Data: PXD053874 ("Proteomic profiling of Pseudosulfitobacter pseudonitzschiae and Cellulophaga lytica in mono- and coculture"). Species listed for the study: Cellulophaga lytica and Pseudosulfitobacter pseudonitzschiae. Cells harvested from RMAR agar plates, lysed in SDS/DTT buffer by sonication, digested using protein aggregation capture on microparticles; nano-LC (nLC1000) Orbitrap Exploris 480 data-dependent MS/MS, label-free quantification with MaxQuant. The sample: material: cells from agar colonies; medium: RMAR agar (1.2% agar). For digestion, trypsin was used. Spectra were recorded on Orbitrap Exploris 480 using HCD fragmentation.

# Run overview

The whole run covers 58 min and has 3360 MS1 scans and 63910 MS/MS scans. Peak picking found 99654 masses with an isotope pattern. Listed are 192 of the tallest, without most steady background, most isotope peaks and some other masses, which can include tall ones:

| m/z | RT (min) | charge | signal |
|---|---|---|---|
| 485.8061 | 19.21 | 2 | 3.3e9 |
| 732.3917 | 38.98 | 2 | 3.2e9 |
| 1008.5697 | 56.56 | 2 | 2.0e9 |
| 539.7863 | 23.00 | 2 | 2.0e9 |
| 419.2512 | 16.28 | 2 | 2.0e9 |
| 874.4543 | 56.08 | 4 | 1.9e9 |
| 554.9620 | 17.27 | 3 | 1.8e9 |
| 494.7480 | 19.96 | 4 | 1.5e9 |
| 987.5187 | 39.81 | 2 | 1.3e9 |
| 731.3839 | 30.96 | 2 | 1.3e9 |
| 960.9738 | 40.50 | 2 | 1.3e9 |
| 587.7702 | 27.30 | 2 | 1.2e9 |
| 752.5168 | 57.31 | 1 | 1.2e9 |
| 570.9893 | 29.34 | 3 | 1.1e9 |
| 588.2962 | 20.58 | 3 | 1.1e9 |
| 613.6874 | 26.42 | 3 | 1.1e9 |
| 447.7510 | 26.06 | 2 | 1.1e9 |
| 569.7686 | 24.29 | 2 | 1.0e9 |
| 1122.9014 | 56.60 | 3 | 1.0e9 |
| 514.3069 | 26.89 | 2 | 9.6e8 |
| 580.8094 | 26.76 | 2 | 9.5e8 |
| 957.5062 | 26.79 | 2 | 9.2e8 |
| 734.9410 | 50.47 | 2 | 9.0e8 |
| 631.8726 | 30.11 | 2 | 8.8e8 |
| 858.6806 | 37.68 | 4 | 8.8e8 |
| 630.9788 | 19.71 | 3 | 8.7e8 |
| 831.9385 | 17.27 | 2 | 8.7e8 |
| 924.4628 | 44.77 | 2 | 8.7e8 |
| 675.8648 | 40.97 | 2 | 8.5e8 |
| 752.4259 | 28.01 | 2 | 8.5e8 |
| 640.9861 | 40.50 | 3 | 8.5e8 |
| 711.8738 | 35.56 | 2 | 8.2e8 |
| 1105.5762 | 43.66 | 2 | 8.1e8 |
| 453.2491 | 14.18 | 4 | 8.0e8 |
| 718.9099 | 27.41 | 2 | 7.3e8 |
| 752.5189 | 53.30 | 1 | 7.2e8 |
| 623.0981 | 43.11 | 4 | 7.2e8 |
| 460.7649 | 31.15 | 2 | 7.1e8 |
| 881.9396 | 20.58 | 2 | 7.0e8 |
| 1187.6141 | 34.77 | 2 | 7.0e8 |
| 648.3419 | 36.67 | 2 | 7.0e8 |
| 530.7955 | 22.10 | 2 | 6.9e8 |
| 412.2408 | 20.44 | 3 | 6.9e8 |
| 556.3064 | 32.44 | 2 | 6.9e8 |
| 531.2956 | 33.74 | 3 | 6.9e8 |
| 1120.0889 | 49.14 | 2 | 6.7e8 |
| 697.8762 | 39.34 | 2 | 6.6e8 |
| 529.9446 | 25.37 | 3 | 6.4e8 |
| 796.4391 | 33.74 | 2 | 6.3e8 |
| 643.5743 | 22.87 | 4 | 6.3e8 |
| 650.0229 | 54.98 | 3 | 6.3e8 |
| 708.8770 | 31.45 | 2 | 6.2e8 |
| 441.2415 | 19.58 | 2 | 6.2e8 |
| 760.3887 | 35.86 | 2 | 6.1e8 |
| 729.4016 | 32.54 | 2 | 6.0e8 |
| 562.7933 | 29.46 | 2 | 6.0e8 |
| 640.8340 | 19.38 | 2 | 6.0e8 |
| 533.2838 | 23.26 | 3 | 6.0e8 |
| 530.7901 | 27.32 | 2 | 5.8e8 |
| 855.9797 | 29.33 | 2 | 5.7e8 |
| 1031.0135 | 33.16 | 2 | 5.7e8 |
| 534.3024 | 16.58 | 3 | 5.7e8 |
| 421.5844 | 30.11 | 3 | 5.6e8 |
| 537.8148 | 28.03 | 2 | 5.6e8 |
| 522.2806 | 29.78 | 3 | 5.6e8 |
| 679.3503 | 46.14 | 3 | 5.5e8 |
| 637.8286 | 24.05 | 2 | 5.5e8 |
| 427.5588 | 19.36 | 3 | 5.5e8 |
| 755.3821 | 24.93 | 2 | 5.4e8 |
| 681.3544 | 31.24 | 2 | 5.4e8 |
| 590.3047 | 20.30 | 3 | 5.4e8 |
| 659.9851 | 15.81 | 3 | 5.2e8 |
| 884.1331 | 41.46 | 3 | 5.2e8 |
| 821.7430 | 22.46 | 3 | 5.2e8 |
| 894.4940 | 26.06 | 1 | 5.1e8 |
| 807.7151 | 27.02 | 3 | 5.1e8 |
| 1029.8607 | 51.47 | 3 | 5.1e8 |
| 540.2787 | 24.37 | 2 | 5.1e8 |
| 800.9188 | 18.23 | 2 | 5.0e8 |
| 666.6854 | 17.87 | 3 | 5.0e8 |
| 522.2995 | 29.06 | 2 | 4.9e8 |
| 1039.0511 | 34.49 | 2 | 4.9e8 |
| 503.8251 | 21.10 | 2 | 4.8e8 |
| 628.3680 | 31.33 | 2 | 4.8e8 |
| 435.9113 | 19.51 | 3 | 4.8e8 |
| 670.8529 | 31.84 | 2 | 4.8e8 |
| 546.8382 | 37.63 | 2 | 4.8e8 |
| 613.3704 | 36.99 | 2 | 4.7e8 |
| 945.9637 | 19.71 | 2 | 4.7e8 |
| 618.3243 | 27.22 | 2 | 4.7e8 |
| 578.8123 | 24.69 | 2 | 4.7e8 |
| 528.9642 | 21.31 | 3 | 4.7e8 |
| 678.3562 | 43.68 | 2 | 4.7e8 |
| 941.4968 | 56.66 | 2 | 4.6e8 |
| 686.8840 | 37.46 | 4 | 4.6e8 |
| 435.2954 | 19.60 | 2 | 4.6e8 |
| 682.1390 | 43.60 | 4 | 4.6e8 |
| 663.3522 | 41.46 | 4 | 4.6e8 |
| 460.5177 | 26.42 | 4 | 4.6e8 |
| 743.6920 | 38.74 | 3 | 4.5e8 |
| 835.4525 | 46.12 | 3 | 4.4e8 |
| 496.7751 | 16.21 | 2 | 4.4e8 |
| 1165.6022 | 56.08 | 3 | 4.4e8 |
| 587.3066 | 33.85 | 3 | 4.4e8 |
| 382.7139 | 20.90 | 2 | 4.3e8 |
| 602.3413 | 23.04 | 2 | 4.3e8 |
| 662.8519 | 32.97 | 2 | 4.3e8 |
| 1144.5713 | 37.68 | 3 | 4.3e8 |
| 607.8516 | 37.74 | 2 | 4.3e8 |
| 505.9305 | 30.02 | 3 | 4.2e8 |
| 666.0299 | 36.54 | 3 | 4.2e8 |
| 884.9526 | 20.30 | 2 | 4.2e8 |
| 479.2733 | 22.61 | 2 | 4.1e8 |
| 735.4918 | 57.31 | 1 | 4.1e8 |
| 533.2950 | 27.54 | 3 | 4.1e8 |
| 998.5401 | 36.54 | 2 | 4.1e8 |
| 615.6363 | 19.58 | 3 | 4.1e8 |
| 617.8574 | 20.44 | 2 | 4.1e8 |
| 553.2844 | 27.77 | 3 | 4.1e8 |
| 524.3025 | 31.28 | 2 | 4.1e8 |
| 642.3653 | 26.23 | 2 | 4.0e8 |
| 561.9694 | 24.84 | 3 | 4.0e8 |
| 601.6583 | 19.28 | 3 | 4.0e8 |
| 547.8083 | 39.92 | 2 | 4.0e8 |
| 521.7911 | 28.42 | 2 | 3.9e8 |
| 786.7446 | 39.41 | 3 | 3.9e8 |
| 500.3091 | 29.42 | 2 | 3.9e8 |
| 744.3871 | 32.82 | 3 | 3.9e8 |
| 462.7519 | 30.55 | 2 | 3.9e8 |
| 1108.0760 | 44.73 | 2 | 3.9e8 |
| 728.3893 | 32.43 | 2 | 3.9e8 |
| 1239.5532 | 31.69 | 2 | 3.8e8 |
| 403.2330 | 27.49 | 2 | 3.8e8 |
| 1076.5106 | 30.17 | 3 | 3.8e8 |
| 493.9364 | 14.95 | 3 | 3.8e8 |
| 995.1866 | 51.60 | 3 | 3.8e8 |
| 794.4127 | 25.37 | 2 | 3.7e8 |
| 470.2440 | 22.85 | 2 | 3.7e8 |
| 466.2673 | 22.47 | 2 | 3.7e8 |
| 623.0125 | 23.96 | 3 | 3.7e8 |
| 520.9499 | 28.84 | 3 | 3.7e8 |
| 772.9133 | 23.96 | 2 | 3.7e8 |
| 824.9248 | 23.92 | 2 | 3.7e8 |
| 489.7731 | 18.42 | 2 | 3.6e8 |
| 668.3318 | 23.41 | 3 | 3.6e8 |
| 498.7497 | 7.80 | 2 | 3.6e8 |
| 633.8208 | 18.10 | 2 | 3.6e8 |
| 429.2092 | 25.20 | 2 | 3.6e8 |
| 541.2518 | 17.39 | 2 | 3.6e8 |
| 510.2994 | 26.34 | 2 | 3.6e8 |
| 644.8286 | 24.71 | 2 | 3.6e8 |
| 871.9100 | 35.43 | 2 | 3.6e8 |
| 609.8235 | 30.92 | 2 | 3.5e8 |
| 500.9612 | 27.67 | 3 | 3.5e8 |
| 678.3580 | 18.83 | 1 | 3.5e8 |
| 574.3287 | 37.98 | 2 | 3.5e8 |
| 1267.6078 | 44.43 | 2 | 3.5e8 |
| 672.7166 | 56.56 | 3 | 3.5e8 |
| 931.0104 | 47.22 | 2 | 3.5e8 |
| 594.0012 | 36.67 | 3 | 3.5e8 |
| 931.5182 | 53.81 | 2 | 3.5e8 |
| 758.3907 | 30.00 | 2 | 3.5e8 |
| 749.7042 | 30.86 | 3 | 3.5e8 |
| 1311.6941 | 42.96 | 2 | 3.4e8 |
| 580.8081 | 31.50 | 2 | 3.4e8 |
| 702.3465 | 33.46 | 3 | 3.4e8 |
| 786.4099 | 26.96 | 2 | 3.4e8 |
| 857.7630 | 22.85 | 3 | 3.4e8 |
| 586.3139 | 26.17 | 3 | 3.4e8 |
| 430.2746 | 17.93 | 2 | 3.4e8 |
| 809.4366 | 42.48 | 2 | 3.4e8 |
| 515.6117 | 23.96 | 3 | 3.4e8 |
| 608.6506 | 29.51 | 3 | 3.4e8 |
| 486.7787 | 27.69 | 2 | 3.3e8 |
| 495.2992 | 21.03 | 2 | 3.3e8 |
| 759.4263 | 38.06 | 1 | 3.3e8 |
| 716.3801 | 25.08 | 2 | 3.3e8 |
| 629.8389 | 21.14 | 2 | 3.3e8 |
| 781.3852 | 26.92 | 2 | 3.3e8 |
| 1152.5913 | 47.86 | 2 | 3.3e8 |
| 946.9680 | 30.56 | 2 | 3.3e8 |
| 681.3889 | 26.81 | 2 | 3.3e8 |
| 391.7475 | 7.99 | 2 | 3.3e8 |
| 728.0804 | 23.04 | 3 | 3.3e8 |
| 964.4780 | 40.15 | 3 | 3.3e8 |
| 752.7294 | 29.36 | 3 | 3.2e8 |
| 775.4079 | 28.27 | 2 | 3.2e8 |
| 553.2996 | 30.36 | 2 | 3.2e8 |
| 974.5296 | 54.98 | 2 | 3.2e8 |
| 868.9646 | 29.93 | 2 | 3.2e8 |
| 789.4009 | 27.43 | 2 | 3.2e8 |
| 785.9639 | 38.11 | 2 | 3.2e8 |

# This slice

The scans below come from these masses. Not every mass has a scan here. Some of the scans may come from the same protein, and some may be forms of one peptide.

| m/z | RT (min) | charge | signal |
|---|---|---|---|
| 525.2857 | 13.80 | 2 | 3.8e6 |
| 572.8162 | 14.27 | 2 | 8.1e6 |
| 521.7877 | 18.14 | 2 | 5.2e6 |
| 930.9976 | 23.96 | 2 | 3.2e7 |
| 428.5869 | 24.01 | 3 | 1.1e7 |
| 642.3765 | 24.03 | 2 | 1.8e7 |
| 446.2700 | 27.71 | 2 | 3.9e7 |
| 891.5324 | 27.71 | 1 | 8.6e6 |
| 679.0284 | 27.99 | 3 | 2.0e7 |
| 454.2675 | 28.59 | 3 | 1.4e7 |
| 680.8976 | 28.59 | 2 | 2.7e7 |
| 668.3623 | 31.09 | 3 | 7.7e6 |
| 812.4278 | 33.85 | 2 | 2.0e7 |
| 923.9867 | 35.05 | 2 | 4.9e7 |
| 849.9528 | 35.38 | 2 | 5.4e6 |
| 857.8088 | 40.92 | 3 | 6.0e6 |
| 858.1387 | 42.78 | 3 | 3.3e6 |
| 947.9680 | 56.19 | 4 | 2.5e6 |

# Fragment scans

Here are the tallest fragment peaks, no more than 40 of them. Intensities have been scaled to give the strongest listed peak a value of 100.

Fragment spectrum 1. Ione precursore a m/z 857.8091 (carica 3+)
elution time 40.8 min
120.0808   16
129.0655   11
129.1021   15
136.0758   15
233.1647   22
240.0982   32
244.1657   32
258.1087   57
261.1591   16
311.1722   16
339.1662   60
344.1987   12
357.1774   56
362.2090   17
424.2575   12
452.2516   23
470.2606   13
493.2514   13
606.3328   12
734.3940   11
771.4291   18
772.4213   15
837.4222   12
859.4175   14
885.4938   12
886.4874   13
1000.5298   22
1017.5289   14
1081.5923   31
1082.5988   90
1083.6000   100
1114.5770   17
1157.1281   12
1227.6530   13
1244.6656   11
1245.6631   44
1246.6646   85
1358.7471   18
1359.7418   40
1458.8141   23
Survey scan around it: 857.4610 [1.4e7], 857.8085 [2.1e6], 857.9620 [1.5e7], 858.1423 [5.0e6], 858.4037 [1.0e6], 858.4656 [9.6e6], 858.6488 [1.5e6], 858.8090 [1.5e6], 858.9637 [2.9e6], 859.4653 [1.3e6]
Assigned peaks: 120.0808 -> imm(F), 129.1021 -> y1-H2O, 233.1647 -> a2, 244.1657 -> y2, 261.1591 -> b2, 344.1987 -> b3-H2O, 362.2090 -> b3, 771.4291 -> y7, 1246.6646 -> b12, 1458.8141 -> b14
Peptide matches:
1. LFTLVNGKTSQGVLNDLGEEVLPK (very likely, 90%)
From: DNA-directed RNA polymerase subunit beta (rpoB, F0RA30)

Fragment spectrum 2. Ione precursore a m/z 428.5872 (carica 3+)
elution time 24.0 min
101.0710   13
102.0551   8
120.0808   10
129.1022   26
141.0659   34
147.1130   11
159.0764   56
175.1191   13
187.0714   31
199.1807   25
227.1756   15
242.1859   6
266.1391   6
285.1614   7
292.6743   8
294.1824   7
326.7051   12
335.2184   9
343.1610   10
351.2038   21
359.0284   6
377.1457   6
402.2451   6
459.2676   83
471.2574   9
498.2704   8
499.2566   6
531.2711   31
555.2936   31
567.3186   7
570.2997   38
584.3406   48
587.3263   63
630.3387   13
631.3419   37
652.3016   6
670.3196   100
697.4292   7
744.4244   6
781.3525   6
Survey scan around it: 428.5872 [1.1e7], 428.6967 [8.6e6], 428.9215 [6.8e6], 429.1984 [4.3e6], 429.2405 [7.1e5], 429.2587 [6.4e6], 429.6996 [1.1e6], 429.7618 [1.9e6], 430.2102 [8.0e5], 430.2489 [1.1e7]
Assigned peaks: 101.0710 -> imm(Q), 175.1191 -> y1, 242.1859 -> b2, 292.6743 -> b5++, 343.1610 -> internal LND, 402.2451 -> y3, 459.2676 -> y4, 471.2574 -> internal KLND, 567.3186 -> b5-NH3, 570.2997 -> y5-NH3, 584.3406 -> b5, 587.3263 -> y5, 697.4292 -> b6
Peptide matches:
1. IKLNDLQGNLR (near certain, 99%)
From: DNA-directed RNA polymerase subunit beta (rpoB, F0RA30)

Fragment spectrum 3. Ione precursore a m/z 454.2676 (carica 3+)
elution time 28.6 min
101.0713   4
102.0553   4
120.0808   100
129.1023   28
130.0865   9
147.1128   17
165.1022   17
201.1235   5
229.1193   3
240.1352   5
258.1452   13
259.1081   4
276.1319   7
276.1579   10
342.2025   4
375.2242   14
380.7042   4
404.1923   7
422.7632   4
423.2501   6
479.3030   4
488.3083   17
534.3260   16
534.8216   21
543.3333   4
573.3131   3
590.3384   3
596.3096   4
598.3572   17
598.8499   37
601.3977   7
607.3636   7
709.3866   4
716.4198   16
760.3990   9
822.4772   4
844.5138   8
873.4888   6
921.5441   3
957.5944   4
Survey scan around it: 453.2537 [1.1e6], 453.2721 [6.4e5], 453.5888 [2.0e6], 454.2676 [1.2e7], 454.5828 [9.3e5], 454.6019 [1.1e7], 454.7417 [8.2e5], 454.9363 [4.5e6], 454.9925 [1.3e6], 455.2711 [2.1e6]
Assigned peaks: 101.0713 -> imm(Q), 102.0553 -> imm(E), 120.0808 -> imm(F), 129.1023 -> y1-H2O, 130.0865 -> y1-NH3, 147.1128 -> y1, 201.1235 -> internal DI-CO, 229.1193 -> internal DI, 258.1452 -> y2-H2O, 259.1081 -> b2-NH3, 276.1319 -> b2, 276.1579 -> y2, 342.2025 -> internal DIL, 375.2242 -> y3, 380.7042 -> b6++, 404.1923 -> b3, 422.7632 -> y7++, 479.3030 -> y8++, 488.3083 -> y4, 534.8216 -> y9-NH3++, 543.3333 -> y9++, 598.3572 -> y10-H2O++, 598.8499 -> y10-NH3++, 601.3977 -> y5, 607.3636 -> y10++, 716.4198 -> y6, 760.3990 -> b6, 844.5138 -> y7, 873.4888 -> b7, 957.5944 -> y8
Peptide matches:
1. FQQLKDILVEK (near certain, 99%)
From: DNA-directed RNA polymerase subunit beta (rpoB, F0RA30)

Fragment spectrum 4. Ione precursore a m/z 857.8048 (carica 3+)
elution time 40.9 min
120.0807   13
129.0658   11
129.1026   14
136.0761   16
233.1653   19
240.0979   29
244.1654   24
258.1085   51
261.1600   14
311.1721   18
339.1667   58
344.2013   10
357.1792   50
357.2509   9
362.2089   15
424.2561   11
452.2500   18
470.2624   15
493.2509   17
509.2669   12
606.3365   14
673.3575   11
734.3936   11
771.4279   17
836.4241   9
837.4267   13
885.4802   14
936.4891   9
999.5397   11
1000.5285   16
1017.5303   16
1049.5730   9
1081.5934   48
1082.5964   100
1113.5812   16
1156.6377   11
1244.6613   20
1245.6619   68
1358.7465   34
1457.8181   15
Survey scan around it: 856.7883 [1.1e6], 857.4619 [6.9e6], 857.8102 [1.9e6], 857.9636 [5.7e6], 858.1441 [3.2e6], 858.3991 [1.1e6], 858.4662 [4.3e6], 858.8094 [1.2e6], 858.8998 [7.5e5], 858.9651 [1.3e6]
The same precursor as scan 1 and at about the same time. Shared peaks include that scan's b2, b3, y2 and y7.
Assigned peaks: 120.0807 -> imm(F), 129.1026 -> y1-H2O, 233.1653 -> a2, 244.1654 -> y2, 261.1600 -> b2, 344.2013 -> b3-H2O, 357.2509 -> y3, 362.2089 -> b3, 771.4279 -> y7, 999.5397 -> y9, 1113.5812 -> y10
Peptide matches:
1. LFTLVNGKTSQGVLNDLGEEVLPK (very likely, 90%)
From: DNA-directed RNA polymerase subunit beta (rpoB, F0RA30)
Further peaks fit a co-eluting peptide: EQVIYPVYIEAYVK/2 at m/z 857.46, with 258.1085 -> b2, 357.1792 -> b3, 470.2624 -> b4, 885.4802 -> y7, 1081.5934 -> y9, 1244.6613 -> y10

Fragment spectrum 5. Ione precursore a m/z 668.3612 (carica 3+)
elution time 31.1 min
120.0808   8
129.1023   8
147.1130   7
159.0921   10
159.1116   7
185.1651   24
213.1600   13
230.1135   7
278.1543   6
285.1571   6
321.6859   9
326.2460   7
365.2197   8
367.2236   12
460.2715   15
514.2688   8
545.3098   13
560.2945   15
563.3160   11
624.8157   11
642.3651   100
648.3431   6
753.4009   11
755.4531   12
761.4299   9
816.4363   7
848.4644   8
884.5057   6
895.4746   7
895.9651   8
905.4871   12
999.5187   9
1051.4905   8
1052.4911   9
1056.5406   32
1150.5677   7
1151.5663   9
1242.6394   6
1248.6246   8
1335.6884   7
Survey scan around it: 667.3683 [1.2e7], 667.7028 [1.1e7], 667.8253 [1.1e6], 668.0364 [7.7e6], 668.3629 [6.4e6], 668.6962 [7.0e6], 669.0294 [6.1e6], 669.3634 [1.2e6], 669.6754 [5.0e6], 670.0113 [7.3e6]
Assigned peaks: 120.0808 -> imm(F), 129.1023 -> y1-H2O, 147.1130 -> y1, 278.1543 -> y2, 321.6859 -> y6++, 365.2197 -> internal LPPG, 545.3098 -> y5, 560.2945 -> b10++, 624.8157 -> b11++, 642.3651 -> y6, 648.3431 -> b5, 755.4531 -> y7, 761.4299 -> b6, 848.4644 -> b7, 999.5187 -> y9, 1056.5406 -> y10, 1242.6394 -> y12, 1248.6246 -> b11
Peptide matches:
1. RDKFTISVGDELPPGIMK (near certain, 99%)
From: DNA-directed RNA polymerase subunit beta (rpoB, F0RA30)

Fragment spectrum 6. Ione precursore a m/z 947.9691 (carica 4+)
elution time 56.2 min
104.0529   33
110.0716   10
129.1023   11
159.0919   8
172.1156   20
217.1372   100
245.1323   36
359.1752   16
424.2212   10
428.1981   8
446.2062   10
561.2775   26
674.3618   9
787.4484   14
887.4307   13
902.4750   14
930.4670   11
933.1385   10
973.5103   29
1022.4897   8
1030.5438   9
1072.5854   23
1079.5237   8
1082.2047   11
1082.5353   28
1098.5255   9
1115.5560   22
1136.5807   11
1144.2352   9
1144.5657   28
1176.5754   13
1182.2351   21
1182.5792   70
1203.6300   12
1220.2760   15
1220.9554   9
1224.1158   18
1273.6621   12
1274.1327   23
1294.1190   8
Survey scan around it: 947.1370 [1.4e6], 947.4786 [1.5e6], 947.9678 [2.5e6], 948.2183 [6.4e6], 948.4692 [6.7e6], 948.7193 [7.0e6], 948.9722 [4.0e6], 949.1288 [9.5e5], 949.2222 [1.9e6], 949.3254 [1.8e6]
Assigned peaks: 104.0529 -> imm(M), 110.0716 -> imm(H), 129.1023 -> y1-H2O, 159.0919 -> imm(W), 217.1372 -> a2, 245.1323 -> b2, 359.1752 -> b3, 424.2212 -> y3, 428.1981 -> b4-H2O, 446.2062 -> b4, 561.2775 -> y4, 674.3618 -> y5, 787.4484 -> y6, 902.4750 -> y7, 930.4670 -> y16++, 973.5103 -> y8, 1030.5438 -> y18++, 1072.5854 -> y9, 1082.2047 -> y29+++, 1082.5353 -> y29+++ isotope, 1144.2352 -> y31+++, 1144.5657 -> y31+++ isotope, 1182.2351 -> y32+++, 1182.5792 -> y32+++ isotope, 1203.6300 -> y10, 1224.1158 -> y22++, 1273.6621 -> y23++
Peptide matches:
1. MLNSVDDFAHLVGGSWTVDKDLNAMVADLIHNYK (very likely, 90%)
From: DNA-directed RNA polymerase subunit beta (rpoB, F0RA30)

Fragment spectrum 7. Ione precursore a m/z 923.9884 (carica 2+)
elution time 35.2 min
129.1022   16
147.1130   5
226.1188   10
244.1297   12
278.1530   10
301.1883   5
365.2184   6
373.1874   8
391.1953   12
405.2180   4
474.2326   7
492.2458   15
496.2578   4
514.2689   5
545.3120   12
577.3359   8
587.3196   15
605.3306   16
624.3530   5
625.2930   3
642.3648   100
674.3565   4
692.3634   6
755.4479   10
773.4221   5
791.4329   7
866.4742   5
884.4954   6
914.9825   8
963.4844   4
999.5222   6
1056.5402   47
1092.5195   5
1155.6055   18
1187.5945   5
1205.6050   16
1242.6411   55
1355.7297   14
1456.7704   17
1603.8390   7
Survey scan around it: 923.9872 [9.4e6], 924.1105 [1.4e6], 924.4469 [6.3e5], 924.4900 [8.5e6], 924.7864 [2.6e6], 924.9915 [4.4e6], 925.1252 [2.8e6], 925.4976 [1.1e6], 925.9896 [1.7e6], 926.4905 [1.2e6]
Compared with scan 5, the neutral mass is about 156.10 Da lighter. Shared peaks include scan 5's y1, y2, y5, y6, y7, y9, y10 and y12. Moved by the same mass: scan 5's b5 to 492.2458 (b4 here), b6 to 605.3306 (b5 here), b7 to 692.3634 (b6 here), b11 to 1092.5195 (b10 here).
Assigned peaks: 129.1022 -> y1-H2O, 147.1130 -> y1, 226.1188 -> b2-H2O, 244.1297 -> b2, 278.1530 -> y2, 365.2184 -> internal LPPG, 373.1874 -> b3-H2O, 391.1953 -> b3, 474.2326 -> b4-H2O, 492.2458 -> b4, 496.2578 -> internal PPGIM, 545.3120 -> y5, 577.3359 -> a5, 587.3196 -> b5-H2O, 605.3306 -> b5, 642.3648 -> y6, 674.3565 -> b6-H2O, 692.3634 -> b6, 755.4479 -> y7, 773.4221 -> b7-H2O, 791.4329 -> b7, 866.4742 -> y16++, 884.4954 -> y8, 914.9825 -> prec-H2O++, 963.4844 -> b9, 999.5222 -> y9, 1056.5402 -> y10, 1092.5195 -> b10, 1155.6055 -> y11, 1187.5945 -> b11-H2O, 1205.6050 -> b11, 1242.6411 -> y12, 1355.7297 -> y13, 1456.7704 -> y14, 1603.8390 -> y15
Peptide matches:
1. DKFTISVGDELPPGIMK (near certain, 99%)
From: DNA-directed RNA polymerase subunit beta (rpoB, F0RA30)

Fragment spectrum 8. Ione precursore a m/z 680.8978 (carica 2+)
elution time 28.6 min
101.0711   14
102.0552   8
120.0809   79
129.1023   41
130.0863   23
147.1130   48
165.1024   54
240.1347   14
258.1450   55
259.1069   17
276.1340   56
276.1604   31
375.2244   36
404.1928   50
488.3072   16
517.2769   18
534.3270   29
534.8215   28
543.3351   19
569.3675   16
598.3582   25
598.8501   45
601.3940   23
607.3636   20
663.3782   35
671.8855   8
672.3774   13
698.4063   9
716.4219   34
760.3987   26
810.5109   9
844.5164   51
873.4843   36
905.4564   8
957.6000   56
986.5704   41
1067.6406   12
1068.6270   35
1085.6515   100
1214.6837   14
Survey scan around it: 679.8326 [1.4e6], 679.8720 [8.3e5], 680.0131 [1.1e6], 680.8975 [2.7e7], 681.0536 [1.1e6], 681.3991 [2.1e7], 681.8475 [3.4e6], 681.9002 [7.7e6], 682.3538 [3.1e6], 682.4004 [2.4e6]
Same neutral mass as scan 3, at another charge and at about the same time. The peaks in common include that scan's y3, y4, y5, y6, y7, y8, y9++ and y10++.
Assigned peaks: 101.0711 -> imm(Q), 102.0552 -> imm(E), 120.0809 -> imm(F), 129.1023 -> y1-H2O, 130.0863 -> y1-NH3, 147.1130 -> y1, 258.1450 -> y2-H2O, 259.1069 -> b2-NH3, 276.1340 -> b2, 276.1604 -> y2, 375.2244 -> y3, 404.1928 -> b3, 488.3072 -> y4, 517.2769 -> b4, 534.3270 -> y9-H2O++, 534.8215 -> y9-NH3++, 543.3351 -> y9++, 598.3582 -> y10-H2O++, 598.8501 -> y10-NH3++, 601.3940 -> y5, 607.3636 -> y10++, 671.8855 -> prec-H2O++, 672.3774 -> prec-NH3++, 698.4063 -> y6-H2O, 716.4219 -> y6, 760.3987 -> b6, 844.5164 -> y7, 873.4843 -> b7, 957.6000 -> y8, 986.5704 -> b8, 1067.6406 -> b9-H2O, 1085.6515 -> b9, 1214.6837 -> b10
Peptide matches:
1. FQQLKDILVEK (near certain, 99%)
From: DNA-directed RNA polymerase subunit beta (rpoB, F0RA30)

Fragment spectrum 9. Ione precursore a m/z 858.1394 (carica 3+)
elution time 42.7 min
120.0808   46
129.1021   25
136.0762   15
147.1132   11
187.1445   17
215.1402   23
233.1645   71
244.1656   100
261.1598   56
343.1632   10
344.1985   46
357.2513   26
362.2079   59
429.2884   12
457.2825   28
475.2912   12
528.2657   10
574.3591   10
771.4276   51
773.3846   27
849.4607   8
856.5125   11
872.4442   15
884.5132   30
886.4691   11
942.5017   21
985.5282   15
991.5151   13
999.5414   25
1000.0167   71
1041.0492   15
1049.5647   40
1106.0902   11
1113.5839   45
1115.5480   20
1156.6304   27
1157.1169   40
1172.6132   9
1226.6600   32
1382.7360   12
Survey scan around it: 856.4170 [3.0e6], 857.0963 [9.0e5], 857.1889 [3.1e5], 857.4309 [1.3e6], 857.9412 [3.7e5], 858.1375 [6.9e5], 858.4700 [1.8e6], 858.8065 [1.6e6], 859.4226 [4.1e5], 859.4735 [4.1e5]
Against scan 1, the neutral mass is about 0.99 Da heavier. The peaks in common include that scan's b2, b3, y2 and y7.
Assigned peaks: 120.0808 -> imm(F), 129.1021 -> y1-H2O, 147.1132 -> y1, 187.1445 -> internal TL-CO, 215.1402 -> internal TL, 233.1645 -> a2, 244.1656 -> y2, 261.1598 -> b2, 343.1632 -> internal LND, 344.1985 -> b3-H2O, 357.2513 -> y3, 362.2079 -> b3, 457.2825 -> b4-H2O, 475.2912 -> b4, 574.3591 -> b5, 771.4276 -> y7, 884.5132 -> y8, 942.5017 -> y18++, 985.5282 -> b19-H2O++, 991.5151 -> y19-NH3++, 999.5414 -> y9, 1000.0167 -> y19++, 1041.0492 -> y20-NH3++, 1049.5647 -> y20++, 1106.0902 -> y21++, 1113.5839 -> y10, 1156.6304 -> y22++, 1172.6132 -> b11-H2O, 1226.6600 -> y11, 1382.7360 -> y13
Peptide matches:
1. LFTLVN[Deamidated]GKTSQGVLNDLGEEVLPK (near certain, 98%)
From: DNA-directed RNA polymerase subunit beta (rpoB, F0RA30)

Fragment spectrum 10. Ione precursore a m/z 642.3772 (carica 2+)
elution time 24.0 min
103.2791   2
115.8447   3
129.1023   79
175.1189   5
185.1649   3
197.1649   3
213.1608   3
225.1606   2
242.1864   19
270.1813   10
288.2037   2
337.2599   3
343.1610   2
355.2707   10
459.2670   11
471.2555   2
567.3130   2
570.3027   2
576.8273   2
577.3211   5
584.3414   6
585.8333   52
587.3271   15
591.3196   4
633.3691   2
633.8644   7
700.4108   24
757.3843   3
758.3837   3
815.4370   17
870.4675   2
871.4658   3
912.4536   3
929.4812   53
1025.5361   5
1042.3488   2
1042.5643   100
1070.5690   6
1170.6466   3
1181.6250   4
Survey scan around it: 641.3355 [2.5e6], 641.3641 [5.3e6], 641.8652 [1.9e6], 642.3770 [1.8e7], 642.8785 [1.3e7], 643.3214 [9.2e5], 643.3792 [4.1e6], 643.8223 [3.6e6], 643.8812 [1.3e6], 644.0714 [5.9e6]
The same neutral mass as scan 2, at another charge and at about the same time. The peaks in common include scan 2's b2, b5, y1, y4 and y5.
Assigned peaks: 175.1189 -> y1, 225.1606 -> b2-NH3, 242.1864 -> b2, 288.2037 -> y2, 337.2599 -> b3-H2O, 343.1610 -> internal LND, 355.2707 -> b3, 459.2670 -> y4, 471.2555 -> internal KLND, 567.3130 -> b5-NH3, 570.3027 -> y5-NH3, 576.8273 -> y10-H2O++, 577.3211 -> y10-NH3++, 584.3414 -> b5, 585.8333 -> y10++, 587.3271 -> y5, 633.3691 -> prec-H2O++, 633.8644 -> prec-NH3++, 700.4108 -> y6, 815.4370 -> y7, 912.4536 -> y8-NH3, 929.4812 -> y8, 1025.5361 -> y9-NH3, 1042.5643 -> y9
Peptide matches:
1. IKLNDLQGNLR (near certain, 99%)
From: DNA-directed RNA polymerase subunit beta (rpoB, F0RA30)

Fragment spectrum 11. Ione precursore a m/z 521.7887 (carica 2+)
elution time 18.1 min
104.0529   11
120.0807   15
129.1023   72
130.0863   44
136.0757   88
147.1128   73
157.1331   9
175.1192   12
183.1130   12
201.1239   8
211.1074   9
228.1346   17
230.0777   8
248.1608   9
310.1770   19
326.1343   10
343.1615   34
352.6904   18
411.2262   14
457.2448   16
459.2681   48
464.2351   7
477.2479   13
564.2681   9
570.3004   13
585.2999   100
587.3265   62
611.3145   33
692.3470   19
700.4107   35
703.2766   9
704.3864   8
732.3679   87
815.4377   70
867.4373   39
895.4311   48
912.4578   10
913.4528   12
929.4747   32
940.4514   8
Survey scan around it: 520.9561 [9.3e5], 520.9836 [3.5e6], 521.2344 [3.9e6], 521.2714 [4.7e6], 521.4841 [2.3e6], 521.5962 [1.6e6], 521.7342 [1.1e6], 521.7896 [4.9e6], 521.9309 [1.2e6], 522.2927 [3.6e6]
Against scan 2, the neutral mass is about 241.18 Da lighter. Recurring here: that scan's y1, y4 and y5. Shifted by that mass: scan 2's b5 to 343.1615 (b3 here).
Assigned peaks: 175.1192 -> y1, 211.1074 -> b2-NH3, 228.1346 -> b2, 326.1343 -> b3-NH3, 343.1615 -> b3, 459.2681 -> y4, 570.3004 -> y5-NH3, 587.3265 -> y5, 700.4107 -> y6, 815.4377 -> y7, 912.4578 -> y8-NH3, 929.4747 -> y8
Peptide matches:
1. LNDLQGNLR (near certain, 99%)
From: DNA-directed RNA polymerase subunit beta (rpoB, F0RA30)
Further peaks fit a co-eluting peptide: ALREDFYK/2 at m/z 521.27, with 147.1128 -> y1, 310.1770 -> y2, 457.2448 -> y3, 585.2999 -> b5, 732.3679 -> b6, 895.4311 -> b7

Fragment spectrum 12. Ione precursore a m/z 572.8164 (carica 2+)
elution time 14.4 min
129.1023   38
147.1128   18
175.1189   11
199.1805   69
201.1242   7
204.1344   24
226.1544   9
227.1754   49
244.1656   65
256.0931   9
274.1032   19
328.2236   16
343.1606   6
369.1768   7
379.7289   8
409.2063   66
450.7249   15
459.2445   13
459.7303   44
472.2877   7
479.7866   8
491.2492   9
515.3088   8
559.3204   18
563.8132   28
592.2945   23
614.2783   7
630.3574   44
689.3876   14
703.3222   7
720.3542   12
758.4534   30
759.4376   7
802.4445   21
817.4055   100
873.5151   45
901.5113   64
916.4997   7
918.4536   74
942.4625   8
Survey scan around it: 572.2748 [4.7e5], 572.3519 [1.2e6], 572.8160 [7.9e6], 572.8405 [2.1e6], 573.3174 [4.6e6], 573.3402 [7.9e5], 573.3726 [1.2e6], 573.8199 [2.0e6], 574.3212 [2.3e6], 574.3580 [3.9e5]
Assigned peaks: 175.1189 -> y1, 256.0931 -> b3-H2O, 274.1032 -> b3, 369.1768 -> b4-H2O, 379.7289 -> y7++, 472.2877 -> y4, 479.7866 -> y9++, 515.3088 -> y10++, 559.3204 -> y5, 563.8132 -> prec-H2O++, 630.3574 -> y6, 758.4534 -> y7
Peptide matches:
1. DASLKASPSLR (very likely, 90%)
From: DNA-directed RNA polymerase subunit beta (rpoB, F0RA30)

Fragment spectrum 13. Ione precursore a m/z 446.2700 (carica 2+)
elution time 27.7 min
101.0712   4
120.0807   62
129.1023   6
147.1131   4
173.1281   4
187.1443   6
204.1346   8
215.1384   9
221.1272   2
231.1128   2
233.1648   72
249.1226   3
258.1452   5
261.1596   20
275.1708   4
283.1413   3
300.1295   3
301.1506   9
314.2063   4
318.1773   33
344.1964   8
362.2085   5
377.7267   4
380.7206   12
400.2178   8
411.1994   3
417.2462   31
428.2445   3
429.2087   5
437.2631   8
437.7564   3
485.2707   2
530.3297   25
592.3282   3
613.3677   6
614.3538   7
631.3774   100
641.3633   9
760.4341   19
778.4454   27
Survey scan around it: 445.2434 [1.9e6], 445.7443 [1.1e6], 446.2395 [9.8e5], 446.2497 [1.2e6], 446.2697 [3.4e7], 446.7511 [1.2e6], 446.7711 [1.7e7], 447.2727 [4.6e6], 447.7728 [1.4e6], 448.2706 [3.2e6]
Relative to scan 9, this peptide measures about 1680.87 Da lighter. The peaks in common include that scan's b2, b3 and y1.
Assigned peaks: 120.0807 -> imm(F), 129.1023 -> y1-H2O, 147.1131 -> y1, 187.1443 -> internal TL-CO, 204.1346 -> y2, 215.1384 -> internal TL, 221.1272 -> internal FT-CO, 231.1128 -> internal FT-H2O, 233.1648 -> a2, 249.1226 -> internal FT, 261.1596 -> b2, 301.1506 -> y3-NH3, 314.2063 -> internal TLV, 318.1773 -> y3, 344.1964 -> b3-H2O, 362.2085 -> b3, 380.7206 -> y7-H2O++, 400.2178 -> y4-NH3, 417.2462 -> y4, 437.2631 -> prec-H2O++, 437.7564 -> prec-NH3++, 530.3297 -> y5, 613.3677 -> y6-H2O, 614.3538 -> y6-NH3, 631.3774 -> y6, 760.4341 -> y7-H2O, 778.4454 -> y7
Peptide matches:
1. LFTLVNGK (near certain, 99%)
From: DNA-directed RNA polymerase subunit beta (rpoB, F0RA30)

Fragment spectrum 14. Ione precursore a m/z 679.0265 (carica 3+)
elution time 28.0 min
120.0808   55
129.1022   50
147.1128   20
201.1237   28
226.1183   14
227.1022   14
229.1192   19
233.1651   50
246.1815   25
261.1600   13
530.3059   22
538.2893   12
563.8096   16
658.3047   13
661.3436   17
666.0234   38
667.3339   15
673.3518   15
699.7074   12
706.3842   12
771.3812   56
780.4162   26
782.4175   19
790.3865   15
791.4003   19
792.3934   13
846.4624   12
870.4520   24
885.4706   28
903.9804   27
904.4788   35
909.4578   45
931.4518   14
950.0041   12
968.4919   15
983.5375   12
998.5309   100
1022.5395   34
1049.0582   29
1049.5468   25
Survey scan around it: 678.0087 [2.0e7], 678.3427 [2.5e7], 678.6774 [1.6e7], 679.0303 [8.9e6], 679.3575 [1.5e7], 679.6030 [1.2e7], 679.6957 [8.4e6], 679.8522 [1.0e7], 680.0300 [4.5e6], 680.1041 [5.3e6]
Assigned peaks: 129.1022 -> y1-H2O, 147.1128 -> y1, 201.1237 -> a2, 229.1192 -> b2, 246.1815 -> y2, 538.2893 -> y4, 563.8096 -> b10++, 658.3047 -> b6, 667.3339 -> y5, 673.3518 -> prec-NH3+++, 771.3812 -> b7, 780.4162 -> y6, 782.4175 -> y13++, 846.4624 -> y14++, 903.9804 -> y15++, 904.4788 -> y15++ isotope, 909.4578 -> y7, 968.4919 -> y16++, 1022.5395 -> y8
Peptide matches:
1. VEDKDAINKLELEYEVK (near certain, 99%)
From: DNA-directed RNA polymerase subunit beta (rpoB, F0RA30)

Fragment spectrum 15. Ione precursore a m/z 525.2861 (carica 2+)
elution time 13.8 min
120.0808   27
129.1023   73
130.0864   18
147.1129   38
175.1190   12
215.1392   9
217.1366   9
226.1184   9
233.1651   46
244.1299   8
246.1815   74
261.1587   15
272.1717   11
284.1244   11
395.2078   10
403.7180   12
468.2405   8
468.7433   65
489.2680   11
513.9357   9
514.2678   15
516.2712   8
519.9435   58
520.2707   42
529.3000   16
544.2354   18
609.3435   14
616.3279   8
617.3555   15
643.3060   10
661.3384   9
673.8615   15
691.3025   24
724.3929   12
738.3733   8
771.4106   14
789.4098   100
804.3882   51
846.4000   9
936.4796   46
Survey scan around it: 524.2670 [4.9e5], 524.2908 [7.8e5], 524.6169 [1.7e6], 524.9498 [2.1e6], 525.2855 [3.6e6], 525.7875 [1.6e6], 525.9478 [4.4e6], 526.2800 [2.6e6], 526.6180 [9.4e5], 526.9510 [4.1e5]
Assigned peaks: 120.0808 -> imm(F), 129.1023 -> y1-H2O, 130.0864 -> y1-NH3, 147.1129 -> y1, 233.1651 -> a2, 244.1299 -> internal DK, 246.1815 -> y2, 261.1587 -> b2, 395.2078 -> y8++, 468.7433 -> y9++, 489.2680 -> y5, 617.3555 -> y6, 789.4098 -> y8, 804.3882 -> b8, 936.4796 -> y9
Peptide matches:
1. IFGDKAGDVK (near certain, 99%)
From: DNA-directed RNA polymerase subunit beta (rpoB, F0RA30)

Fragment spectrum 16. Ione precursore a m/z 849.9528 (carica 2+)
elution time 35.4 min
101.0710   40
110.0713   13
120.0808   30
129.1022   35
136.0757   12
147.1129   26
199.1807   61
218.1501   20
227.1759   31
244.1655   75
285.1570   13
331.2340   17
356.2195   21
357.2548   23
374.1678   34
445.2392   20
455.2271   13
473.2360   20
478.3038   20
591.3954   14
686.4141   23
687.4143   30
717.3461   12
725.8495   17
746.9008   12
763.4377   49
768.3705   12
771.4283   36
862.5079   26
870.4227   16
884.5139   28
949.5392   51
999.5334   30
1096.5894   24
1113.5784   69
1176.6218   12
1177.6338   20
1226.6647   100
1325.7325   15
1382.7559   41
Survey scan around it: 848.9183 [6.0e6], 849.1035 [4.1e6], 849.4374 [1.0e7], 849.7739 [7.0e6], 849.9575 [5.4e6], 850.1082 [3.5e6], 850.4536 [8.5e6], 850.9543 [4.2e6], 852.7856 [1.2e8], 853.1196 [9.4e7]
Relative to scan 4, the neutral mass is about 872.50 Da lighter. Recurring here: scan 4's y2, y7, y9 and y10.
Assigned peaks: 101.0710 -> imm(Q), 129.1022 -> y1-H2O, 147.1129 -> y1, 244.1655 -> y2, 285.1570 -> internal QGV, 374.1678 -> b4, 445.2392 -> a5, 455.2271 -> b5-H2O, 473.2360 -> b5, 746.9008 -> y14-H2O++, 771.4283 -> y7, 884.5139 -> y8, 999.5334 -> y9, 1113.5784 -> y10, 1226.6647 -> y11, 1325.7325 -> y12, 1382.7559 -> y13
Peptide matches:
1. TSQGVLNDLGEEVLPK (near certain, 99%)
From: DNA-directed RNA polymerase subunit beta (rpoB, F0RA30)
Further peaks fit a co-eluting peptide: LIELHKEEDNNNFSVGDIFLAK/3 at m/z 849.10, with 218.1501 -> y2, 227.1759 -> b2, 331.2340 -> y3, 356.2195 -> b3, 478.3038 -> y4, 763.4377 -> y7, 862.5079 -> y8, 949.5392 -> y9

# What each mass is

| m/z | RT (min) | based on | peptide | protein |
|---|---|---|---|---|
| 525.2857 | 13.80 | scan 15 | IFGDKAGDVK | rpoB |
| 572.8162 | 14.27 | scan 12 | DASLKASPSLR | rpoB |
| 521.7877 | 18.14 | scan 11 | LNDLQGNLR | rpoB |
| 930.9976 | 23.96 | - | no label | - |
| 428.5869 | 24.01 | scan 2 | IKLNDLQGNLR | rpoB |
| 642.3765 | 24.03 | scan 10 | IKLNDLQGNLR | rpoB |
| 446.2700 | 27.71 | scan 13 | LFTLVNGK | rpoB |
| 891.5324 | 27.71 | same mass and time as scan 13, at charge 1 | LFTLVNGK | rpoB |
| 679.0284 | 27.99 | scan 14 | VEDKDAINKLELEYEVK | rpoB |
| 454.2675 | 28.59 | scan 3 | FQQLKDILVEK | rpoB |
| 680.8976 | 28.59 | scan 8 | FQQLKDILVEK | rpoB |
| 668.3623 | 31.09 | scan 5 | RDKFTISVGDELPPGIMK | rpoB |
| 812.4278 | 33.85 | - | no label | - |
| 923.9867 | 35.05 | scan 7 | DKFTISVGDELPPGIMK | rpoB |
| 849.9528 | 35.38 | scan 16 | TSQGVLNDLGEEVLPK | rpoB |
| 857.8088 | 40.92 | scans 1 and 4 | LFTLVNGKTSQGVLNDLGEEVLPK | rpoB |
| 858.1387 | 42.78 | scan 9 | LFTLVN[Deamidated]GKTSQGVLNDLGEEVLPK | rpoB |
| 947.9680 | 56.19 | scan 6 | MLNSVDDFAHLVGGSWTVDKDLNAMVADLIHNYK | rpoB |

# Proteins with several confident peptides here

- Scans 1, 2, 3, 4, 5, 6, 7, 8, 9, 10, 11, 12, 13, 14, 15 and 16: 12 peptides of DNA-directed RNA polymerase subunit beta (rpoB, F0RA30). These scans cover residues 869-889, 909-960 and 968-1030 of its 1269 residues.